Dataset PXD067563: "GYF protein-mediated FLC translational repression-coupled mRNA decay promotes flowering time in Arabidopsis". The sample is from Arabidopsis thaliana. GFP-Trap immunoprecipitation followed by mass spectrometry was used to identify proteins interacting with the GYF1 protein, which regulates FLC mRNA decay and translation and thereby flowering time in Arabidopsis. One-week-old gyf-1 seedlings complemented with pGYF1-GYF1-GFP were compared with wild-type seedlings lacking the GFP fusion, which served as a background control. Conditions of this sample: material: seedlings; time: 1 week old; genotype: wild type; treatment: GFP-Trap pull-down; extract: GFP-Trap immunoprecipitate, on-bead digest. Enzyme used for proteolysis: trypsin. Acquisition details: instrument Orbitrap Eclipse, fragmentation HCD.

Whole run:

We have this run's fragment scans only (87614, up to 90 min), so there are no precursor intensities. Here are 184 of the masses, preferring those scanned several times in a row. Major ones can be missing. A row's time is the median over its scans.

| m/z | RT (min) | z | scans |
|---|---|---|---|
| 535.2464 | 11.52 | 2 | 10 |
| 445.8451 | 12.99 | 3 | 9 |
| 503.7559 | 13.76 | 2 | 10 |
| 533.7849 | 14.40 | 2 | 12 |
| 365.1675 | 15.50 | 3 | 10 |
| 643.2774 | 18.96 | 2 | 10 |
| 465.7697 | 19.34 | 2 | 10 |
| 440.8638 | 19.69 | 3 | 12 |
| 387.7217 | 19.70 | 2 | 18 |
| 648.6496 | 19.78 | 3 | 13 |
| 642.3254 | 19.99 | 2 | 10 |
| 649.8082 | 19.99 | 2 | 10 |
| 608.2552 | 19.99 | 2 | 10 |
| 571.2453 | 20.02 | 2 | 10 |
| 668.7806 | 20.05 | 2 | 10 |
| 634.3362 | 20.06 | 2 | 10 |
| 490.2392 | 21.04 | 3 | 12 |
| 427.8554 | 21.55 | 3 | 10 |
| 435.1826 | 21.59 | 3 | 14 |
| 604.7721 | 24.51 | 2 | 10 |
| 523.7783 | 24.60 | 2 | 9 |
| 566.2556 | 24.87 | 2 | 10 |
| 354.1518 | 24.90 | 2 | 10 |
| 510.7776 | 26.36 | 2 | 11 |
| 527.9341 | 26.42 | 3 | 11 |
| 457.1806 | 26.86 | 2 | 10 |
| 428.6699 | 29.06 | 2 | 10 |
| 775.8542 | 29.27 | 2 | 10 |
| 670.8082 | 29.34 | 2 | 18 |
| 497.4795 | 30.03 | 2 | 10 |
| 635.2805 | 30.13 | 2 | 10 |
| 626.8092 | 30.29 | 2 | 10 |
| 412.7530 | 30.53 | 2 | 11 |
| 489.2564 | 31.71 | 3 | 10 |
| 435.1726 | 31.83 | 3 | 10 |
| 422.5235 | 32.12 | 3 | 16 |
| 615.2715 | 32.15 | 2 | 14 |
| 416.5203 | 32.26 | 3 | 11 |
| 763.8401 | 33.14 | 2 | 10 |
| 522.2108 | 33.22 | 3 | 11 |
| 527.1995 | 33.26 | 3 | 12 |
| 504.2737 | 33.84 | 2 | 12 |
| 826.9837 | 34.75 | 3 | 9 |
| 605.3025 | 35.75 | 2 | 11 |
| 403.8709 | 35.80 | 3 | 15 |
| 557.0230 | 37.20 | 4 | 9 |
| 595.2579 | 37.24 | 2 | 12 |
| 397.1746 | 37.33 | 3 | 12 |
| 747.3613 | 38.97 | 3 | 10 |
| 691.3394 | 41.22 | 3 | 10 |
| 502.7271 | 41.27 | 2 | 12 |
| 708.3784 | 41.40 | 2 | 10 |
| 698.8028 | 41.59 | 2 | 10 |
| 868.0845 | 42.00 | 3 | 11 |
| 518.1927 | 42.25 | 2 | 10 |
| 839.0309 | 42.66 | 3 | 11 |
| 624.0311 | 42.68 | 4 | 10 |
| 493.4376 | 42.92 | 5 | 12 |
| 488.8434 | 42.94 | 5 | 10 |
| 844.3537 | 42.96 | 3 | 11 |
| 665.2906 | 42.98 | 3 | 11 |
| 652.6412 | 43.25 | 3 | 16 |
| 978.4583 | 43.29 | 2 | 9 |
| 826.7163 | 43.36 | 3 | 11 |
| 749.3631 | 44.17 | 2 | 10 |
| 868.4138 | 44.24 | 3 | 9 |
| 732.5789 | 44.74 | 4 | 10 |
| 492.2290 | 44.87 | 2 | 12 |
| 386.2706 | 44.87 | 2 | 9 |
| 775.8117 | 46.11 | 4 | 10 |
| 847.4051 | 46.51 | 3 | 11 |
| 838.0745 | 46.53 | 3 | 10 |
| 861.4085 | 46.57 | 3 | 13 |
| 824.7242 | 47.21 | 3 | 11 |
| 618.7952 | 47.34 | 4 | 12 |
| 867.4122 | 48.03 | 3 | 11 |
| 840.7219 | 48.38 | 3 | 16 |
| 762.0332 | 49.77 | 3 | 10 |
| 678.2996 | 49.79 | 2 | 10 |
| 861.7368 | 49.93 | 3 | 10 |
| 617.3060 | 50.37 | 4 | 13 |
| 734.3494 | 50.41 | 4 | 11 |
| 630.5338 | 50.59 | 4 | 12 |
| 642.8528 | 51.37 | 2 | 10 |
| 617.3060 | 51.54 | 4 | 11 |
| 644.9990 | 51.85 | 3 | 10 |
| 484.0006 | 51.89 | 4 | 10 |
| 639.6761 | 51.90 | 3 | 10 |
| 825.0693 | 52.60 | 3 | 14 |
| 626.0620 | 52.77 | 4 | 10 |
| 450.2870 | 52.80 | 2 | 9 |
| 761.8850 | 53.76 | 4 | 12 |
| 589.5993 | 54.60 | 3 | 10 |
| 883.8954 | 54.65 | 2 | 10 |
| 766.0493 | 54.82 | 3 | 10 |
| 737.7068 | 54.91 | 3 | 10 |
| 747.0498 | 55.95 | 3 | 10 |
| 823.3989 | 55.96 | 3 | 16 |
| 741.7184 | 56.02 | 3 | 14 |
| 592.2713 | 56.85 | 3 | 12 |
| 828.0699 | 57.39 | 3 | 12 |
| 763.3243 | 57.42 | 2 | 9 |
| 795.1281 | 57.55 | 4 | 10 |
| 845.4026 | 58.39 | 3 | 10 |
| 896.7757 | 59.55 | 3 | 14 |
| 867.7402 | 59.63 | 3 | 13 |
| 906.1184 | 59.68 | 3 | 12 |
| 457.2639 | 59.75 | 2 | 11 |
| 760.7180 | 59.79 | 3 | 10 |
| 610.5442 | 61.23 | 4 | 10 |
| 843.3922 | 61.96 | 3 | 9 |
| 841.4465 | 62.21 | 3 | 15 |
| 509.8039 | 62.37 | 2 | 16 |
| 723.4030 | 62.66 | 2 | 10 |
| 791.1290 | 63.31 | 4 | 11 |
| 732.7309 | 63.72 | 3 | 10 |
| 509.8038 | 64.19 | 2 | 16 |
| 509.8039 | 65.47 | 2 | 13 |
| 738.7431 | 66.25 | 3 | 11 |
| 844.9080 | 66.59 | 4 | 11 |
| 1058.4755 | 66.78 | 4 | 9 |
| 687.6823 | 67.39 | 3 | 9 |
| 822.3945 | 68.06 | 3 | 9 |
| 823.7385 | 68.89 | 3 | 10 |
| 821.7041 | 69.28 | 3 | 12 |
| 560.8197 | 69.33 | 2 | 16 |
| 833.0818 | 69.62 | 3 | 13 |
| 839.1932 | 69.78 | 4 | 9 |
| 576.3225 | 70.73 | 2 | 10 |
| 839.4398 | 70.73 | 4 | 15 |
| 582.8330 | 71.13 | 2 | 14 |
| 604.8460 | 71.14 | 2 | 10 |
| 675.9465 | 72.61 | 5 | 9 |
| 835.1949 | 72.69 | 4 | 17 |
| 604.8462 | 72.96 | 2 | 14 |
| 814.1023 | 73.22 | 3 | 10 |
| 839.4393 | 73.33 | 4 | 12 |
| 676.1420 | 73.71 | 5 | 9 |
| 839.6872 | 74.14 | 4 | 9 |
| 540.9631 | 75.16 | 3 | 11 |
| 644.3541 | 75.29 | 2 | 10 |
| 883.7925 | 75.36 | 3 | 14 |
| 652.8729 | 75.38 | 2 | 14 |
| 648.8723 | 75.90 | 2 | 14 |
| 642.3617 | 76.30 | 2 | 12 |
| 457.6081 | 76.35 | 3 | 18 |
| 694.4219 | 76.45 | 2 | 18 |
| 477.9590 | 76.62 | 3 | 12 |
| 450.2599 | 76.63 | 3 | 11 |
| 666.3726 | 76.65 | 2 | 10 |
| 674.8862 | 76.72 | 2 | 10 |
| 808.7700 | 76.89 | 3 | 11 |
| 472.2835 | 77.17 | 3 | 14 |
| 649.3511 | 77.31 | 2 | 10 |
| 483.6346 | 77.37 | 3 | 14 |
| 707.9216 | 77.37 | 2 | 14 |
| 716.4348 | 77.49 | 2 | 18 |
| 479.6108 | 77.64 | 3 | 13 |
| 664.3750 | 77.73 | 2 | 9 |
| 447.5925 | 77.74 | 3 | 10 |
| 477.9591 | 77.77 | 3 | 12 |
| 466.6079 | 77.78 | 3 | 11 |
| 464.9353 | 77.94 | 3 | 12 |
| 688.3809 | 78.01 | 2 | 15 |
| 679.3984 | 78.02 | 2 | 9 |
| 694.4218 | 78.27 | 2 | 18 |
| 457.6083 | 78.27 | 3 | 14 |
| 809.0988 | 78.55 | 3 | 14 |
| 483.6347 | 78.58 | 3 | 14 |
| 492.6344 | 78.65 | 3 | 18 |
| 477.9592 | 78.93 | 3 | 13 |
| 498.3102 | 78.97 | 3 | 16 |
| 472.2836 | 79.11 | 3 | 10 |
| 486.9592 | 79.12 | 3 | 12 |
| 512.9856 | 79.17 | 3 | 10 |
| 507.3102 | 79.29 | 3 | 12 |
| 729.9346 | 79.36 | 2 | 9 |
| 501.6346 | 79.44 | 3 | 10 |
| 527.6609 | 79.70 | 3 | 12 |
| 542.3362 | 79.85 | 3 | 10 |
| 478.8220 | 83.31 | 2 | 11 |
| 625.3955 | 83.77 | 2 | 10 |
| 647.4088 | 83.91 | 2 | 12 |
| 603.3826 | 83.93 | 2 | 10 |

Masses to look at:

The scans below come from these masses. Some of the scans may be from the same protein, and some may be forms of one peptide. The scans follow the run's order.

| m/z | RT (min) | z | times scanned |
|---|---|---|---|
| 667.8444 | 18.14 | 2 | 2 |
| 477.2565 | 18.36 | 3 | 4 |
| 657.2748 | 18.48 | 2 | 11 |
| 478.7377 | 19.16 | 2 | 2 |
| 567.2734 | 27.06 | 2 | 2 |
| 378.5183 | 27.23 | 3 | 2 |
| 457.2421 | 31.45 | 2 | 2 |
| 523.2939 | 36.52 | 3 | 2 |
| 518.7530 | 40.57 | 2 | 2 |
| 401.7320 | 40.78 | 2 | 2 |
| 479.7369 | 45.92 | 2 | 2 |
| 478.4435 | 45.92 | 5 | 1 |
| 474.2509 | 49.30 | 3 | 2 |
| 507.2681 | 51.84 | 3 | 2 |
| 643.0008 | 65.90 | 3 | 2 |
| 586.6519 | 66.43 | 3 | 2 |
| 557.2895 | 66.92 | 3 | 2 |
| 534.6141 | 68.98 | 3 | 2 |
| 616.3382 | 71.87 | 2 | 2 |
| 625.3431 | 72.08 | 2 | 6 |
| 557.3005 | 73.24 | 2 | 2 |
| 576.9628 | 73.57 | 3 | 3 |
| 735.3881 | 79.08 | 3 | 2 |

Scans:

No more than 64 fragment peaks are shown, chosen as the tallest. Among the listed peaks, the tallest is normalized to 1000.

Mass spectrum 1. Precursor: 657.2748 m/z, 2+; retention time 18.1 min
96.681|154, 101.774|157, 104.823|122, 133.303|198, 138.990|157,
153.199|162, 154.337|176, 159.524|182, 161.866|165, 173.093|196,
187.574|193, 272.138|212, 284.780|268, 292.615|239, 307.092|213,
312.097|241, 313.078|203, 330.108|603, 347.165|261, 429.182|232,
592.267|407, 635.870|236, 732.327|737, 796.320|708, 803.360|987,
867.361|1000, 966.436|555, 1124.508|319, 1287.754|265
Peak annotations: none
Best candidate: no confident match

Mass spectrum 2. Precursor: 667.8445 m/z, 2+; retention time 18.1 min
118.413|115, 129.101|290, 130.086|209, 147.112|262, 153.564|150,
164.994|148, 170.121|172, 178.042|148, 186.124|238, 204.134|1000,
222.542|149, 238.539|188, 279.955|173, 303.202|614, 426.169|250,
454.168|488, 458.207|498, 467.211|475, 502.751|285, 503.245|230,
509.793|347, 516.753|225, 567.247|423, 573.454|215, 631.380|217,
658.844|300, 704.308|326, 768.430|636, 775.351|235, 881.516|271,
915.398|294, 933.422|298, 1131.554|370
Peak annotations: 147.112 = y1+; 204.134 = y2+; 303.202 = y3+; 631.380 = y7+; 768.430 = y8+; 881.516 = y9+; 509.793 = y10++; 454.168 = b5+; 567.247 = b6+; 704.308 = b7+; 775.351 = b8+; 933.422 = b10+; 467.211 = b10++; 516.753 = b11++; 1131.554 = b12+; 129.101 = y1-H2O+; 130.086 = y1-NH3+; 186.124 = y2-H2O+; 915.398 = b10-H2O+; 458.207 = b10-H2O++; 426.169 = a5+; 658.844 = p-H2O++
Best candidate: SGGDHIHAGTVVGK
Probability correct: 99%

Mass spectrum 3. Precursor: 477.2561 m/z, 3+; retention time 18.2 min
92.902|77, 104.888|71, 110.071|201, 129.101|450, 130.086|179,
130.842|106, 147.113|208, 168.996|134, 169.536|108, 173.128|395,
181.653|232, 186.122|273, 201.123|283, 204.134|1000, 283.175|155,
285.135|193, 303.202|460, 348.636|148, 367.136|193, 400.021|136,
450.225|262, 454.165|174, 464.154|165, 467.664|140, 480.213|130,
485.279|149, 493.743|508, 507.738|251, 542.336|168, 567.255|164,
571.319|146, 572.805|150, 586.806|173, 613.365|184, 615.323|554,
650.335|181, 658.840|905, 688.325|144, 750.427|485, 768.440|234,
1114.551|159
Relative to scan 2, the neutral mass is about 95.07 Da heavier. Shared peaks include scan 2's y1+, y2+ and y3+.
Peak annotations: 147.113 = y1+; 204.134 = y2+; 303.202 = y3+; 542.336 = y6+; 613.365 = y7+; 750.427 = y8+; 586.806 = y12++; 615.323 = y13++; 658.840 = y14++; 201.123 = b2+; 567.255 = b6+; 129.101 = y1-H2O+; 130.086 = y1-NH3+; 186.122 = y2-H2O+; 173.128 = a2+; 367.136 = internal GGDH; 110.071 = imm. H
Best candidate: LSGGDHIHAGT(-18.01)VVGK
Probability correct: 85%

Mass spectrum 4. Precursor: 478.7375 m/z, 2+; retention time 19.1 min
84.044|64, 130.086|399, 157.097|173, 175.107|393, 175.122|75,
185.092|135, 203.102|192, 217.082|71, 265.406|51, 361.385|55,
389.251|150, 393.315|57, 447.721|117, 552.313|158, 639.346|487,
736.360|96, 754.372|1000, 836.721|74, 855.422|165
Peak annotations: 389.251 = y3+; 552.313 = y4+; 639.346 = y5+; 754.372 = y6+; 855.422 = y7+; 203.102 = b2+; 736.360 = y6-H2O+; 185.092 = b2-H2O+; 175.107 = a2+; 217.082 = internal TD
Best candidate: TTDSYTLR
Probability correct: 99%

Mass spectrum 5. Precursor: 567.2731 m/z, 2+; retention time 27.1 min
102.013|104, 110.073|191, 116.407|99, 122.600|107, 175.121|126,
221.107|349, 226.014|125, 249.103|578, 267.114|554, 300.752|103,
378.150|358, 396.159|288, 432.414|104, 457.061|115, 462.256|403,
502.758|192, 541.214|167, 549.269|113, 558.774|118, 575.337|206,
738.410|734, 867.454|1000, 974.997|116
Peak annotations: 175.121 = y1+; 462.256 = y4+; 575.337 = y5+; 738.410 = y6+; 867.454 = y7+; 502.758 = y8++; 267.114 = b2+; 396.159 = b3+; 249.103 = b2-H2O+; 378.150 = b3-H2O+; 541.214 = b4-H2O+; 558.774 = p-NH3++; 110.073 = imm. H
Best candidate: EHEYIGMVR
Probability correct: 99%

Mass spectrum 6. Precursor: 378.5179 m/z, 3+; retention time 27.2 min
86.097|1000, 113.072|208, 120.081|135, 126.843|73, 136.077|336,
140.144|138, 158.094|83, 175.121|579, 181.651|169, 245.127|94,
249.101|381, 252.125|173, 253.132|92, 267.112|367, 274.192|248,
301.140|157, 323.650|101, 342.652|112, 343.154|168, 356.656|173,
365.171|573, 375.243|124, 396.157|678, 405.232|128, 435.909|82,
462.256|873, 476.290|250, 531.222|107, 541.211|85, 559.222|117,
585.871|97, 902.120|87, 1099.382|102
Same neutral mass as scan 5, at another charge and at about the same time. Shared peaks include scan 5's b2+, b3+, y1+ and y4+.
Peak annotations: 175.121 = y1+; 274.192 = y2+; 405.232 = y3+; 462.256 = y4+; 267.112 = b2+; 396.157 = b3+; 559.222 = b4+; 365.171 = b6++; 158.094 = y1-NH3+; 249.101 = b2-H2O+; 541.211 = b4-H2O+; 86.097 = imm. L/I; 136.077 = imm. Y
Best candidate: EHEYIGMVR
Probability correct: 99%

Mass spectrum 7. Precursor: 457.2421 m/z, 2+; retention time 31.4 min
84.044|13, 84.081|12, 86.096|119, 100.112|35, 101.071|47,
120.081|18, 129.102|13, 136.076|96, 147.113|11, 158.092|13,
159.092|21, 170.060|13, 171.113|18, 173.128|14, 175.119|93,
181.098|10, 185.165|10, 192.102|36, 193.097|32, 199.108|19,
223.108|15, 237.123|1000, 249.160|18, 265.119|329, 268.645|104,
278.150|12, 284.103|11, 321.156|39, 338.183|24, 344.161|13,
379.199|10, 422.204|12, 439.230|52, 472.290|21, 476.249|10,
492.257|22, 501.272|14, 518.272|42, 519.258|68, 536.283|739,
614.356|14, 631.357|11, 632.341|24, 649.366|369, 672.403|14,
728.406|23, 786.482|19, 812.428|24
Peak annotations: 175.119 = y1+; 338.183 = y2+; 439.230 = y3+; 536.283 = y4+; 268.645 = y4++; 649.366 = y5+; 812.428 = y6+; 265.119 = b2+; 158.092 = y1-NH3+; 321.156 = y2-NH3+; 422.204 = y3-NH3+; 518.272 = y4-H2O+; 519.258 = y4-NH3+; 631.357 = y5-H2O+; 632.341 = y5-NH3+; 237.123 = a2+; 171.113 = internal PT-CO; 181.098 = internal PT-H2O; 199.108 = internal PT; 86.096 = imm. L/I; 136.076 = imm. Y
Best candidate: TYLPTYR
Probability correct: 99%

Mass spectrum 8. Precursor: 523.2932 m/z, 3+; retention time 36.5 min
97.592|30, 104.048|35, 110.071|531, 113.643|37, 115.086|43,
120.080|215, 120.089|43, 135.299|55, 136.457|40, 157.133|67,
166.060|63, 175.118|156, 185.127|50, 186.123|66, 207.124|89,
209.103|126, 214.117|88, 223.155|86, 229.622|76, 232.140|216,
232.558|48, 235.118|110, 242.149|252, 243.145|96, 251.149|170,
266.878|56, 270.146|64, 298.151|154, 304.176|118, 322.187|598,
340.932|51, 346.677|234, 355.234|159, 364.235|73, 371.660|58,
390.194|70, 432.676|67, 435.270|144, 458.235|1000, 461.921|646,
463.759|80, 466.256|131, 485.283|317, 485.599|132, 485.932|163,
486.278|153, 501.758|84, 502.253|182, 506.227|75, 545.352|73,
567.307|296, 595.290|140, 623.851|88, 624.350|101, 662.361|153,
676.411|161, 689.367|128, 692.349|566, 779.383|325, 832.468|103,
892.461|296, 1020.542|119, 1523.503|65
Peak annotations: 175.118 = y1+; 232.140 = y2+; 458.235 = y4+; 229.622 = y4++; 595.290 = y5+; 298.151 = y5++; 692.349 = y6+; 346.677 = y6++; 779.383 = y7+; 390.194 = y7++; 892.461 = y8+; 567.307 = y10++; 623.851 = y11++; 461.921 = y12+++; 485.599 = y13+++; 185.127 = b2+; 322.187 = b3+; 435.270 = b4+; 676.411 = b6+; 501.758 = y9-H2O++; 502.253 = y9-NH3++; 304.176 = b3-H2O+; 157.133 = a2+; 207.124 = internal PH-CO; 209.103 = internal AH; 223.155 = internal HL-CO; 235.118 = internal PH; 242.149 = internal LQ; 251.149 = internal HL; 355.234 = internal LLQ; 364.235 = internal HLL; 110.071 = imm. H; 485.932 = y13+++ isotope; 624.350 = y11++ isotope
Best candidate: LAHLLQLSPHPEGR
Probability correct: 99%

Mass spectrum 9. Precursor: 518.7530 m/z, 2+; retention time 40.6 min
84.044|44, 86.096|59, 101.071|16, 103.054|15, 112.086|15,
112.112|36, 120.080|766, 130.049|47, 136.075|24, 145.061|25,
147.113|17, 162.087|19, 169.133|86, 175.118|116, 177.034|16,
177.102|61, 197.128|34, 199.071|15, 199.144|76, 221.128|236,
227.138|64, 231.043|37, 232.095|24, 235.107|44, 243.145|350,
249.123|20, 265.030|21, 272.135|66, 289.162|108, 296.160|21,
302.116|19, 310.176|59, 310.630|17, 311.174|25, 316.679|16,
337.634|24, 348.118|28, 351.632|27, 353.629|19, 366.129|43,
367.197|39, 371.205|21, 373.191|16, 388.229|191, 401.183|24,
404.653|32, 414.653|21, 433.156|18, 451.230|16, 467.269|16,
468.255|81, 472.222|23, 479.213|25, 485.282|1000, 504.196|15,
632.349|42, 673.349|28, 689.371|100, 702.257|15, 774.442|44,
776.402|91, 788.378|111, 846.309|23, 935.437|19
Peak annotations: 147.113 = y1+; 310.176 = y2+; 673.349 = y5+; 788.378 = y6+; 935.437 = y7+; 249.123 = b2+; 221.128 = a2+; 348.118 = internal DSY-H2O; 366.129 = internal DSY; 479.213 = internal DSYL; 86.096 = imm. L/I; 120.080 = imm. F; 136.075 = imm. Y
Best candidate: TFDSYLYK
Probability correct: 60%

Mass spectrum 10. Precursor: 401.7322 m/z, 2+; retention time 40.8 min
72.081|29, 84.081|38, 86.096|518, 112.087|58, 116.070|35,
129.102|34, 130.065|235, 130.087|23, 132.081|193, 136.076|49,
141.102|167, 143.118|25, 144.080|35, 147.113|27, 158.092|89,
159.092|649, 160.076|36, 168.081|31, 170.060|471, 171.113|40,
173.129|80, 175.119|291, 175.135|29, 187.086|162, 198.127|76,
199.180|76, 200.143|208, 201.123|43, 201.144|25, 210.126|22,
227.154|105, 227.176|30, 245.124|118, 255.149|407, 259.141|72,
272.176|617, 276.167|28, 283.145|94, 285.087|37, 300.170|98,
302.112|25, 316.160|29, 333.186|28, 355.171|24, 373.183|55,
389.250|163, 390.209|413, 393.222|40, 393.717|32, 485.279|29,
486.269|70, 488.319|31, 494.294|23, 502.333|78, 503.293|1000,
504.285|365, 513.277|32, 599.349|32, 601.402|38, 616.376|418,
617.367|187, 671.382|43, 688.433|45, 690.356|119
Peak annotations: 175.119 = y1+; 333.186 = y3+; 390.209 = y4+; 503.293 = y5+; 616.376 = y6+; 300.170 = b2+; 158.092 = y1-NH3+; 245.124 = y2-NH3+; 316.160 = y3-NH3+; 373.183 = y4-NH3+; 485.279 = y5-H2O+; 486.269 = y5-NH3+; 599.349 = y6-NH3+; 272.176 = a2+; 393.222 = p-NH3++; 143.118 = internal LG-CO; 171.113 = internal LG; 199.180 = internal LL-CO; 227.176 = internal LL; 86.096 = imm. L/I; 112.087 = imm. R-NH3; 159.092 = imm. W
Best candidate: WLLGASR
Probability correct: 99%

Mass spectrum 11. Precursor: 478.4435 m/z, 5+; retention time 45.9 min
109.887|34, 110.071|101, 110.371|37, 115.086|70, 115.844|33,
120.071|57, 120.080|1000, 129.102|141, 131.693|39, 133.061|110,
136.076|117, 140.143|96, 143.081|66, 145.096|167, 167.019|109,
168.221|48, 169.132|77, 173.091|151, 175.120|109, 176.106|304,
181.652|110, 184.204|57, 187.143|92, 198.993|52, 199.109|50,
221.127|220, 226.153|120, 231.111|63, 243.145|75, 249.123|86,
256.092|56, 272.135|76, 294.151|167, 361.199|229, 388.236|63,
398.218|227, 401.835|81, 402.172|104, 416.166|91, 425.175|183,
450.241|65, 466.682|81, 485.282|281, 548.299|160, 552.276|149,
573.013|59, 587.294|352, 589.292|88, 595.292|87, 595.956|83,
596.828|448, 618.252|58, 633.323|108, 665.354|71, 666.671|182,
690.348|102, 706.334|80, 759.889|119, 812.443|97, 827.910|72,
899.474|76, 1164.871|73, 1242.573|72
Peak annotations: 175.120 = y1+; 361.199 = y2+; 587.294 = y4+; 294.151 = y4++; 812.443 = y6+; 899.474 = y7+; 450.241 = y7++; 548.299 = y9++; 596.828 = y10++; 398.218 = y10+++; 665.354 = y11++; 827.910 = y14++; 552.276 = y14+++; 595.292 = y15+++; 666.671 = y17+++; 690.348 = y18+++; 249.123 = b2+; 231.111 = b2-H2O+; 221.127 = a2+; 115.086 = internal AA-CO; 143.081 = internal AA; 145.096 = internal TA-CO; 173.091 = internal TA; 226.153 = internal PK; 110.071 = imm. H; 120.080 = imm. F
Best candidate: FTAATLEHGMHPPVSPKPEWR
Probability correct: 99%

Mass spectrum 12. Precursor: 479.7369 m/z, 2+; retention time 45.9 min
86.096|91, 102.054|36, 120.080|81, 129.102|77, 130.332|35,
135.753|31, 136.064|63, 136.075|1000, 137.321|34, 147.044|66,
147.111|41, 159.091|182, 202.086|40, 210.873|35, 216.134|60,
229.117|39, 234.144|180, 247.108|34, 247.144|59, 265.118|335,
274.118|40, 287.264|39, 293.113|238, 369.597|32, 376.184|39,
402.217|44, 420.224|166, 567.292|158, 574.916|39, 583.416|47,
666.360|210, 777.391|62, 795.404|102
Peak annotations: 147.111 = y1+; 234.144 = y2+; 420.224 = y3+; 567.292 = y4+; 666.360 = y5+; 795.404 = y6+; 293.113 = b2+; 129.102 = y1-H2O+; 216.134 = y2-H2O+; 402.217 = y3-H2O+; 777.391 = y6-H2O+; 265.118 = a2+; 229.117 = internal EV; 247.144 = internal VF; 274.118 = internal WS; 376.184 = internal EVF; 102.054 = imm. E; 120.080 = imm. F; 136.075 = imm. Y; 159.091 = imm. W
Best candidate: YEVFWSK
Probability correct: 99%

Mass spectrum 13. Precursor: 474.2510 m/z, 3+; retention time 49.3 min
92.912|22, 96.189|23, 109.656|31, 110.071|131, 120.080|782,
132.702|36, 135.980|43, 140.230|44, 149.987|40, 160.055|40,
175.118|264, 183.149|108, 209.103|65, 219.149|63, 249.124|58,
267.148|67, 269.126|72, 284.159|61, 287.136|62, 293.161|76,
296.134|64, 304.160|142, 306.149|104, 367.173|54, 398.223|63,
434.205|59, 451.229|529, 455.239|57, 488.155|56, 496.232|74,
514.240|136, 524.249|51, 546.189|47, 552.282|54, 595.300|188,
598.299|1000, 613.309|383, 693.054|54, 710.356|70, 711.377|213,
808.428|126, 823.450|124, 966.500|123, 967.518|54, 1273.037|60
Peak annotations: 175.118 = y1+; 304.160 = y2+; 451.229 = y3+; 598.299 = y4+; 711.377 = y5+; 808.428 = y6+; 966.500 = y8+; 552.282 = y9++; 455.239 = b4+; 613.309 = b6+; 710.356 = b7+; 823.450 = b8+; 287.136 = y2-NH3+; 434.205 = y3-NH3+; 595.300 = b6-H2O+; 219.149 = a2+; 209.103 = internal AH; 296.134 = internal AHS; 367.173 = internal AHSA; 110.071 = imm. H; 120.080 = imm. F
Best candidate: VFAHSAPIFFER
Probability correct: 99%

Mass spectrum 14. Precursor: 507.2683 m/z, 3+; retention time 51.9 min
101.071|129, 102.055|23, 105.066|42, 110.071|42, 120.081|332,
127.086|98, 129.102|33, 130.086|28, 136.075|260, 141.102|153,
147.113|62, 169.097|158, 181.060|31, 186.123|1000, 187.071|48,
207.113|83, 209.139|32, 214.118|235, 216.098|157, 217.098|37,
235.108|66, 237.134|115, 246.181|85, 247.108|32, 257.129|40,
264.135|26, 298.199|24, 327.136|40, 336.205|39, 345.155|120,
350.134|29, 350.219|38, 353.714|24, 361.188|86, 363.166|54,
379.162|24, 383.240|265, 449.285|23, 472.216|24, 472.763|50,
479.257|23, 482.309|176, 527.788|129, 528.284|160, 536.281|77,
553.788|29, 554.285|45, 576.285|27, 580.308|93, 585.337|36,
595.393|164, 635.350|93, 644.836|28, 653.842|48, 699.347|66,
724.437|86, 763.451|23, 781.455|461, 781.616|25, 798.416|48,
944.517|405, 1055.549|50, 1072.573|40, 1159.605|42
Peak annotations: 147.113 = y1+; 246.181 = y2+; 383.240 = y3+; 482.309 = y4+; 595.393 = y5+; 298.199 = y5++; 724.437 = y6+; 781.455 = y7+; 944.517 = y8+; 472.763 = y8++; 1072.573 = y9+; 1159.605 = y10+; 580.308 = y10++; 653.842 = y11++; 214.118 = b2+; 361.188 = b3+; 129.102 = y1-H2O+; 130.086 = y1-NH3+; 353.714 = y6-H2O++; 763.451 = y7-H2O+; 1055.549 = y9-NH3+; 527.788 = y9-H2O++; 528.284 = y9-NH3++; 644.836 = y11-H2O++; 186.123 = a2+; 187.071 = internal GE; 207.113 = internal FS-CO; 209.139 = internal VH-CO; 216.098 = internal SQ; 217.098 = internal FS-H2O; 235.108 = internal FS; 237.134 = internal VH; 336.205 = internal VHV; 345.155 = internal FSQ-H2O; 350.134 = internal YGE; 350.219 = internal IVH; 363.166 = internal FSQ; 379.162 = internal SQY; 449.285 = internal IVHV; 479.257 = internal EIVH; 101.071 = imm. Q; 102.055 = imm. E; 110.071 = imm. H; 120.081 = imm. F; 136.075 = imm. Y
Best candidate: NVFSQYGEIVHVK
Probability correct: 99%

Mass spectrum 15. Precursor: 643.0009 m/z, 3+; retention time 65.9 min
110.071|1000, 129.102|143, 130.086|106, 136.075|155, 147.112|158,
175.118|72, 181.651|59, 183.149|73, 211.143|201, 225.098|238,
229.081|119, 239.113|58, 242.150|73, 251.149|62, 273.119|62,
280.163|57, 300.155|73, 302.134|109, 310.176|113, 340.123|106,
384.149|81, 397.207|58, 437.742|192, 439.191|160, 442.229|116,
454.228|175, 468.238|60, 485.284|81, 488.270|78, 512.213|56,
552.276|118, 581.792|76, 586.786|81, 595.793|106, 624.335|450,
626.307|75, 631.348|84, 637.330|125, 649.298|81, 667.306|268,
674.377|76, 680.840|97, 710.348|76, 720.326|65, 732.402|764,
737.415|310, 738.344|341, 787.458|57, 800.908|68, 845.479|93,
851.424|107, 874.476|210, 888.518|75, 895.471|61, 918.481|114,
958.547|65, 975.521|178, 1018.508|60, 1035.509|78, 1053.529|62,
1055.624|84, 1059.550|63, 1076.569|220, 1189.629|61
Peak annotations: 147.112 = y1+; 310.176 = y2+; 397.207 = y3+; 454.228 = y4+; 624.335 = y6+; 737.415 = y7+; 874.476 = y8+; 437.742 = y8++; 975.521 = y9+; 488.270 = y9++; 1076.569 = y10+; 895.471 = y17++; 225.098 = b2+; 340.123 = b3+; 439.191 = b4+; 552.276 = b5+; 667.306 = b6+; 738.344 = b7+; 851.424 = b8+; 1053.529 = b10+; 595.793 = b11++; 680.840 = b13++; 129.102 = y1-H2O+; 130.086 = y1-NH3+; 1059.550 = y10-NH3+; 649.298 = b6-H2O+; 720.326 = b7-H2O+; 1035.509 = b10-H2O+; 586.786 = b11-H2O++; 710.348 = a7+; 637.330 = p-NH3+++; 239.113 = internal TH; 251.149 = internal HL; 300.155 = internal LDA; 302.134 = internal SDV; 110.071 = imm. H; 136.075 = imm. Y
Best candidate: HSDVLDAITTHLGIGSYK
Probability correct: 99%

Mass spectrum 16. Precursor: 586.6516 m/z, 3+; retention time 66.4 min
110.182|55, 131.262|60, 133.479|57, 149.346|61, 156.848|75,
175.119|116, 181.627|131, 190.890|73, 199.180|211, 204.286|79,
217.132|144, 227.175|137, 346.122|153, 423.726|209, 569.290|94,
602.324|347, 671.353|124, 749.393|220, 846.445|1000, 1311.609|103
Peak annotations: 175.119 = y1+; 602.324 = y5+; 749.393 = y6+; 846.445 = y7+; 423.726 = y7++; 227.175 = b2+; 671.353 = b6+; 199.180 = a2+; 346.122 = internal SEE
Best candidate: LLVSEELQPFGEQLR
Probability correct: 90%

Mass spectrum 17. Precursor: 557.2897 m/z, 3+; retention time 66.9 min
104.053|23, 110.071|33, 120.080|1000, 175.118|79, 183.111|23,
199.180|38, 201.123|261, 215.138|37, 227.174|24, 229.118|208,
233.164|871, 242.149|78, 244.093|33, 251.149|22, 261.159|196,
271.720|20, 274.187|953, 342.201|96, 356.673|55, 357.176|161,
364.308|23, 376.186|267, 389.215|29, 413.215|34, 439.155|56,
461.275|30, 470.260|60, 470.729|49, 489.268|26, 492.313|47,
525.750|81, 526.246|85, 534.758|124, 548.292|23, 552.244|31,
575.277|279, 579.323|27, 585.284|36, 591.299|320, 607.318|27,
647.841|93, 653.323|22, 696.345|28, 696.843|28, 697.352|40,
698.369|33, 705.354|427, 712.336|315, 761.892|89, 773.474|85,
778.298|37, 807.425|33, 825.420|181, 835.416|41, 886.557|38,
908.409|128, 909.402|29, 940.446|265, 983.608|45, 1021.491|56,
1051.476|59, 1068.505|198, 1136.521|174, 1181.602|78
Peak annotations: 175.118 = y1+; 274.187 = y2+; 389.215 = y3+; 575.277 = y5+; 712.336 = y6+; 356.673 = y6++; 825.420 = y7+; 413.215 = y7++; 940.446 = y8+; 470.729 = y8++; 1068.505 = y9+; 534.758 = y9++; 591.299 = y10++; 647.841 = y11++; 705.354 = y12++; 761.892 = y13++; 261.159 = b2+; 376.186 = b3+; 489.268 = b4+; 548.292 = b9++; 1051.476 = y9-NH3+; 525.750 = y9-H2O++; 526.246 = y9-NH3++; 696.345 = y12-H2O++; 696.843 = y12-NH3++; 233.164 = a2+; 461.275 = a4+; 199.180 = internal IL-CO; 201.123 = internal LD-CO; 227.174 = internal IL; 229.118 = internal LD; 242.149 = internal LQ; 244.093 = internal QD; 251.149 = internal LH; 342.201 = internal LDI; 357.176 = internal LQD; 439.155 = internal HGED; 470.260 = internal DILQ; 110.071 = imm. H; 120.080 = imm. F
Best candidate: FLDILQDLHGEDVR
Probability correct: 99%

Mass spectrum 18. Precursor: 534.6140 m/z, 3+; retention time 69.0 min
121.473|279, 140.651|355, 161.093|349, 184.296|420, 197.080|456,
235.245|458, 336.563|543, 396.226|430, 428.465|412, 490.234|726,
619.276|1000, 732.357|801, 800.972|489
Peak annotations: 490.234 = y4+; 619.276 = y5+; 732.357 = y6+; 396.226 = b4+
Best candidate: NPAIVEFVLENSNR
Probability correct: 90%

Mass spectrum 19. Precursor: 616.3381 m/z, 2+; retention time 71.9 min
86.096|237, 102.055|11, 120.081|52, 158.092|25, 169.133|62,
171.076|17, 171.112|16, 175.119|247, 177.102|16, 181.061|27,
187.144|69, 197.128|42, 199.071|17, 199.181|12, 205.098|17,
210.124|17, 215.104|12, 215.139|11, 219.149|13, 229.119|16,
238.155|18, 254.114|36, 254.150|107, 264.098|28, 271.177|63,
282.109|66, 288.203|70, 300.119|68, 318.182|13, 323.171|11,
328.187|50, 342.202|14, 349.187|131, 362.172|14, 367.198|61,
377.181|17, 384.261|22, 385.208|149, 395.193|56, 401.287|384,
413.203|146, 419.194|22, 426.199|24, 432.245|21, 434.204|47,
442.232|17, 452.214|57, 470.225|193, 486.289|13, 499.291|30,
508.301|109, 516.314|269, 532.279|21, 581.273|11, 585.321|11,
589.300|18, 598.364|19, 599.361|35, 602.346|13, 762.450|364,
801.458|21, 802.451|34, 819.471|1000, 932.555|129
Peak annotations: 175.119 = y1+; 288.203 = y2+; 401.287 = y3+; 516.314 = y4+; 762.450 = y6+; 819.471 = y7+; 932.555 = y8+; 508.301 = y9++; 300.119 = b3+; 413.203 = b4+; 470.225 = b5+; 158.092 = y1-NH3+; 271.177 = y2-NH3+; 384.261 = y3-NH3+; 499.291 = y4-NH3+; 801.458 = y7-H2O+; 802.451 = y7-NH3+; 199.071 = b2-H2O+; 282.109 = b3-H2O+; 395.193 = b4-H2O+; 452.214 = b5-H2O+; 102.055 = a1+; 385.208 = a4+; 442.232 = a5+; 169.133 = internal T(-18.01)L-CO; 171.076 = internal ST(-18.01); 171.112 = internal LG; 177.102 = internal GF-CO; 197.128 = internal T(-18.01)L; 205.098 = internal GF; 215.104 = internal VD; 229.119 = internal DL; 254.150 = internal T(-18.01)LG; 318.182 = internal LGF; 328.187 = internal VDL; 342.202 = internal DLL; 362.172 = internal FVD; 419.194 = internal GFVD; 86.096 = imm. L/I; 120.081 = imm. F
Best candidate: EST(-18.01)LGFVDLLR
Probability correct: 50%
Lower-ranked matches: ES(-18.01)TLGFVDLLR (30%); E(-18.01)STLGFVDLLR (5%)
Positional isomers that this scan does not fully resolve.

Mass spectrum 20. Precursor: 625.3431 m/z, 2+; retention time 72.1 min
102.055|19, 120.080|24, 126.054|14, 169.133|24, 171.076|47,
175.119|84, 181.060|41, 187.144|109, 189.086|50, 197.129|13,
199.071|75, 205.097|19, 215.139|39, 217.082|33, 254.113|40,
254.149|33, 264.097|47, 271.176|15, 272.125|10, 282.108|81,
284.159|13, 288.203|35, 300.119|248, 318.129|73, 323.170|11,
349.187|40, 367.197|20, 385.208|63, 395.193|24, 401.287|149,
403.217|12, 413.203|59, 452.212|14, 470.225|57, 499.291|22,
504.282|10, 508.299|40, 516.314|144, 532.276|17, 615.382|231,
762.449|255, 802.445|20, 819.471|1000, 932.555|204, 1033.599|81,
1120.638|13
Peak annotations: 175.119 = y1+; 288.203 = y2+; 401.287 = y3+; 516.314 = y4+; 615.382 = y5+; 762.449 = y6+; 819.471 = y7+; 932.555 = y8+; 1033.599 = y9+; 1120.638 = y10+; 217.082 = b2+; 318.129 = b3+; 271.176 = y2-NH3+; 499.291 = y4-NH3+; 802.445 = y7-NH3+; 508.299 = y9-H2O++; 199.071 = b2-H2O+; 300.119 = b3-H2O+; 413.203 = b4-H2O+; 470.225 = b5-H2O+; 102.055 = a1+; 189.086 = a2+; 187.144 = internal TL-CO; 197.129 = internal TL-H2O; 205.097 = internal GF; 215.139 = internal TL; 120.080 = imm. F
Best candidate: ESTLGFVDLLR
Probability correct: 99%

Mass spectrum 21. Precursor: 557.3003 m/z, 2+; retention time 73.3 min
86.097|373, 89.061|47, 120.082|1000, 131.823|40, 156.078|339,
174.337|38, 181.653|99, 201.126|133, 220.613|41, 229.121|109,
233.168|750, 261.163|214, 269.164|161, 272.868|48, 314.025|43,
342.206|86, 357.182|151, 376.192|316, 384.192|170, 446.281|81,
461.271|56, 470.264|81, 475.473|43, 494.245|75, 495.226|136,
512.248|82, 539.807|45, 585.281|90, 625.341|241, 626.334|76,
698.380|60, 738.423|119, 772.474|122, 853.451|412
Relative to scan 17, this peptide measures about 556.26 Da lighter. Shared peaks include scan 17's b2+ and b3+. Moved by the same mass: that scan's y6+ to 156.078 (y1+ here), y7+ to 269.164 (y2+ here), y8+ to 384.192 (y3+ here), y9+ to 512.248 (y4+ here).
Peak annotations: 156.078 = y1+; 269.164 = y2+; 384.192 = y3+; 512.248 = y4+; 625.341 = y5+; 738.423 = y6+; 853.451 = y7+; 261.163 = b2+; 376.192 = b3+; 494.245 = y4-H2O+; 495.226 = y4-NH3+; 233.168 = a2+; 201.126 = internal LD-CO; 229.121 = internal LD; 342.206 = internal LDI; 357.182 = internal LQD; 470.264 = internal DILQ; 86.097 = imm. L/I; 120.082 = imm. F
Best candidate: FLDILQDLH
Probability correct: 99%

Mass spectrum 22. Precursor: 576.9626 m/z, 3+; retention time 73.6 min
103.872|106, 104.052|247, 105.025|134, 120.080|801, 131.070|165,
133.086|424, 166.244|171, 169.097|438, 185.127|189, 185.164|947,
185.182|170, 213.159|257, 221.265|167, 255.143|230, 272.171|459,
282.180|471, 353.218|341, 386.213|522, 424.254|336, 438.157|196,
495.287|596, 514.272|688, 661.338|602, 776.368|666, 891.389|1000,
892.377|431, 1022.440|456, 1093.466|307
Peak annotations: 272.171 = y2+; 386.213 = y3+; 514.272 = y4+; 661.338 = y5+; 776.368 = y6+; 891.389 = y7+; 1022.440 = y8+; 1093.466 = y9+; 213.159 = b2+; 255.143 = y2-NH3+; 185.164 = a2+; 169.097 = internal PA; 185.127 = internal AL; 282.180 = internal LPA; 353.218 = internal PALA; 424.254 = internal PALAA; 104.052 = imm. M; 120.080 = imm. F
Best candidate: VLPALAAAMDDFQNPR
Probability correct: 99%

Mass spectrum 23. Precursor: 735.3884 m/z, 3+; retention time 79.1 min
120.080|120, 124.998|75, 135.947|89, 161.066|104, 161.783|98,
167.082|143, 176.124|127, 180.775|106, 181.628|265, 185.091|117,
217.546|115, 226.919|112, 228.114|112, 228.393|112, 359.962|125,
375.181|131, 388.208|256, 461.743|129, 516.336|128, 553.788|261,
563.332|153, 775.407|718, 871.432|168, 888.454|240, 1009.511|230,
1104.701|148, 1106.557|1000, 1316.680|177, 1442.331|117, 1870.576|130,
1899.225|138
Peak annotations: 563.332 = y4+; 775.407 = y6+; 388.208 = y6++; 461.743 = y7++; 1009.511 = y8+; 1106.557 = y9+; 553.788 = y9++; 1316.680 = y11+; 888.454 = b8+; 871.432 = b8-NH3+; 167.082 = internal PS-H2O; 185.091 = internal PS; 120.080 = imm. F
Best candidate: VLQTFNNAPIPSFPDQLFR
Probability correct: 90%

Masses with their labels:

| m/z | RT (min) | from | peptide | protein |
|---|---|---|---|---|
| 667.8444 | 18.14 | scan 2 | SGGDHIHAGTVVGK | rbcL |
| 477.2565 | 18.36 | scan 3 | LSGGDHIHAGT(-18.01)VVGK | rbcL |
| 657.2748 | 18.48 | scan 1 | unknown | - |
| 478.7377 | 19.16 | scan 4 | TTDSYTLR | RPS3AA |
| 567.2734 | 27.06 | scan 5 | EHEYIGMVR | CHLP |
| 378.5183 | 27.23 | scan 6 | EHEYIGMVR | CHLP |
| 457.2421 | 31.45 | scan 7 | TYLPTYR | CHLP |
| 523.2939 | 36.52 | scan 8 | LAHLLQLSPHPEGR | Emb2734 (A0A178UQ41) |
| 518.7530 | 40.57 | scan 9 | TFDSYLYK (uncertain) | CHLP, if the peptide is right |
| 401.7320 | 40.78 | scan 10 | WLLGASR | rps7-A |
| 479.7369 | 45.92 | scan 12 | YEVFWSK | ARC6 |
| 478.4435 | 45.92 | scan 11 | FTAATLEHGMHPPVSPKPEWR | PPC2 |
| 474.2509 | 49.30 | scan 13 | VFAHSAPIFFER | Uncharacterized protein (F4JKZ9) |
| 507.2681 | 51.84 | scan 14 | NVFSQYGEIVHVK | RBP45B |
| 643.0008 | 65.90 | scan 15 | HSDVLDAITTHLGIGSYK | PPC2 |
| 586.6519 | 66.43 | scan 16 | LLVSEELQPFGEQLR | PPC2 |
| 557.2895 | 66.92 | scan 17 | FLDILQDLHGEDVR | PPC2 |
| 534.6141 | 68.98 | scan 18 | NPAIVEFVLENSNR | ARC6 |
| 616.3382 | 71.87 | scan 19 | EST(-18.01)LGFVDLLR (site uncertain) | rbcL |
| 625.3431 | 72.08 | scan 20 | ESTLGFVDLLR | rbcL |
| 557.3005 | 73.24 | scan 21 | FLDILQDLH | PPC2 (or a close relative) |
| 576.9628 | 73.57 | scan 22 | VLPALAAAMDDFQNPR | Emb2734 (A0A178UQ41) |
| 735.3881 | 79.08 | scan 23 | VLQTFNNAPIPSFPDQLFR | RBP45B |

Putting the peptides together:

- Scans 2, 3, 19 and 20: 3 peptides of Ribulose bisphosphate carboxylase large chain (rbcL, O03042). These scans cover residues 320-334 and 340-350 of its 479 residues.
- Scans 5, 6 and 7: 2 peptides of Geranylgeranyl diphosphate reductase, chloroplastic (CHLP, Q9CA67). These scans cover residues 138-146 and 386-392 of its 467 residues. Scan 9 may belong here too.
- Scans 8 and 22: 2 peptides of Emb2734 (AXX17_At5g19740, A0A178UQ41). These scans cover residues 61-74 and 462-477 of its 1116 residues.
- Scans 11, 15, 16, 17 and 21: 5 peptides of Phosphoenolpyruvate carboxylase 2 (PPC2, Q5GM68). These scans cover residues 41-54, 455-472, 687-707 and 840-854 of its 963 residues. 1 of the peptides could also come from a close relative.
- Scans 12 and 18: 2 peptides of Protein ACCUMULATION AND REPLICATION OF CHLOROPLASTS 6, chloroplastic (ARC6, Q9FIG9). These scans cover residues 436-449 and 782-788 of its 801 residues.
- Scans 14 and 23: 2 peptides of Polyadenylate-binding protein RBP45B (RBP45B, Q9SAB3). These scans cover residues 119-137 and 279-291 of its 405 residues.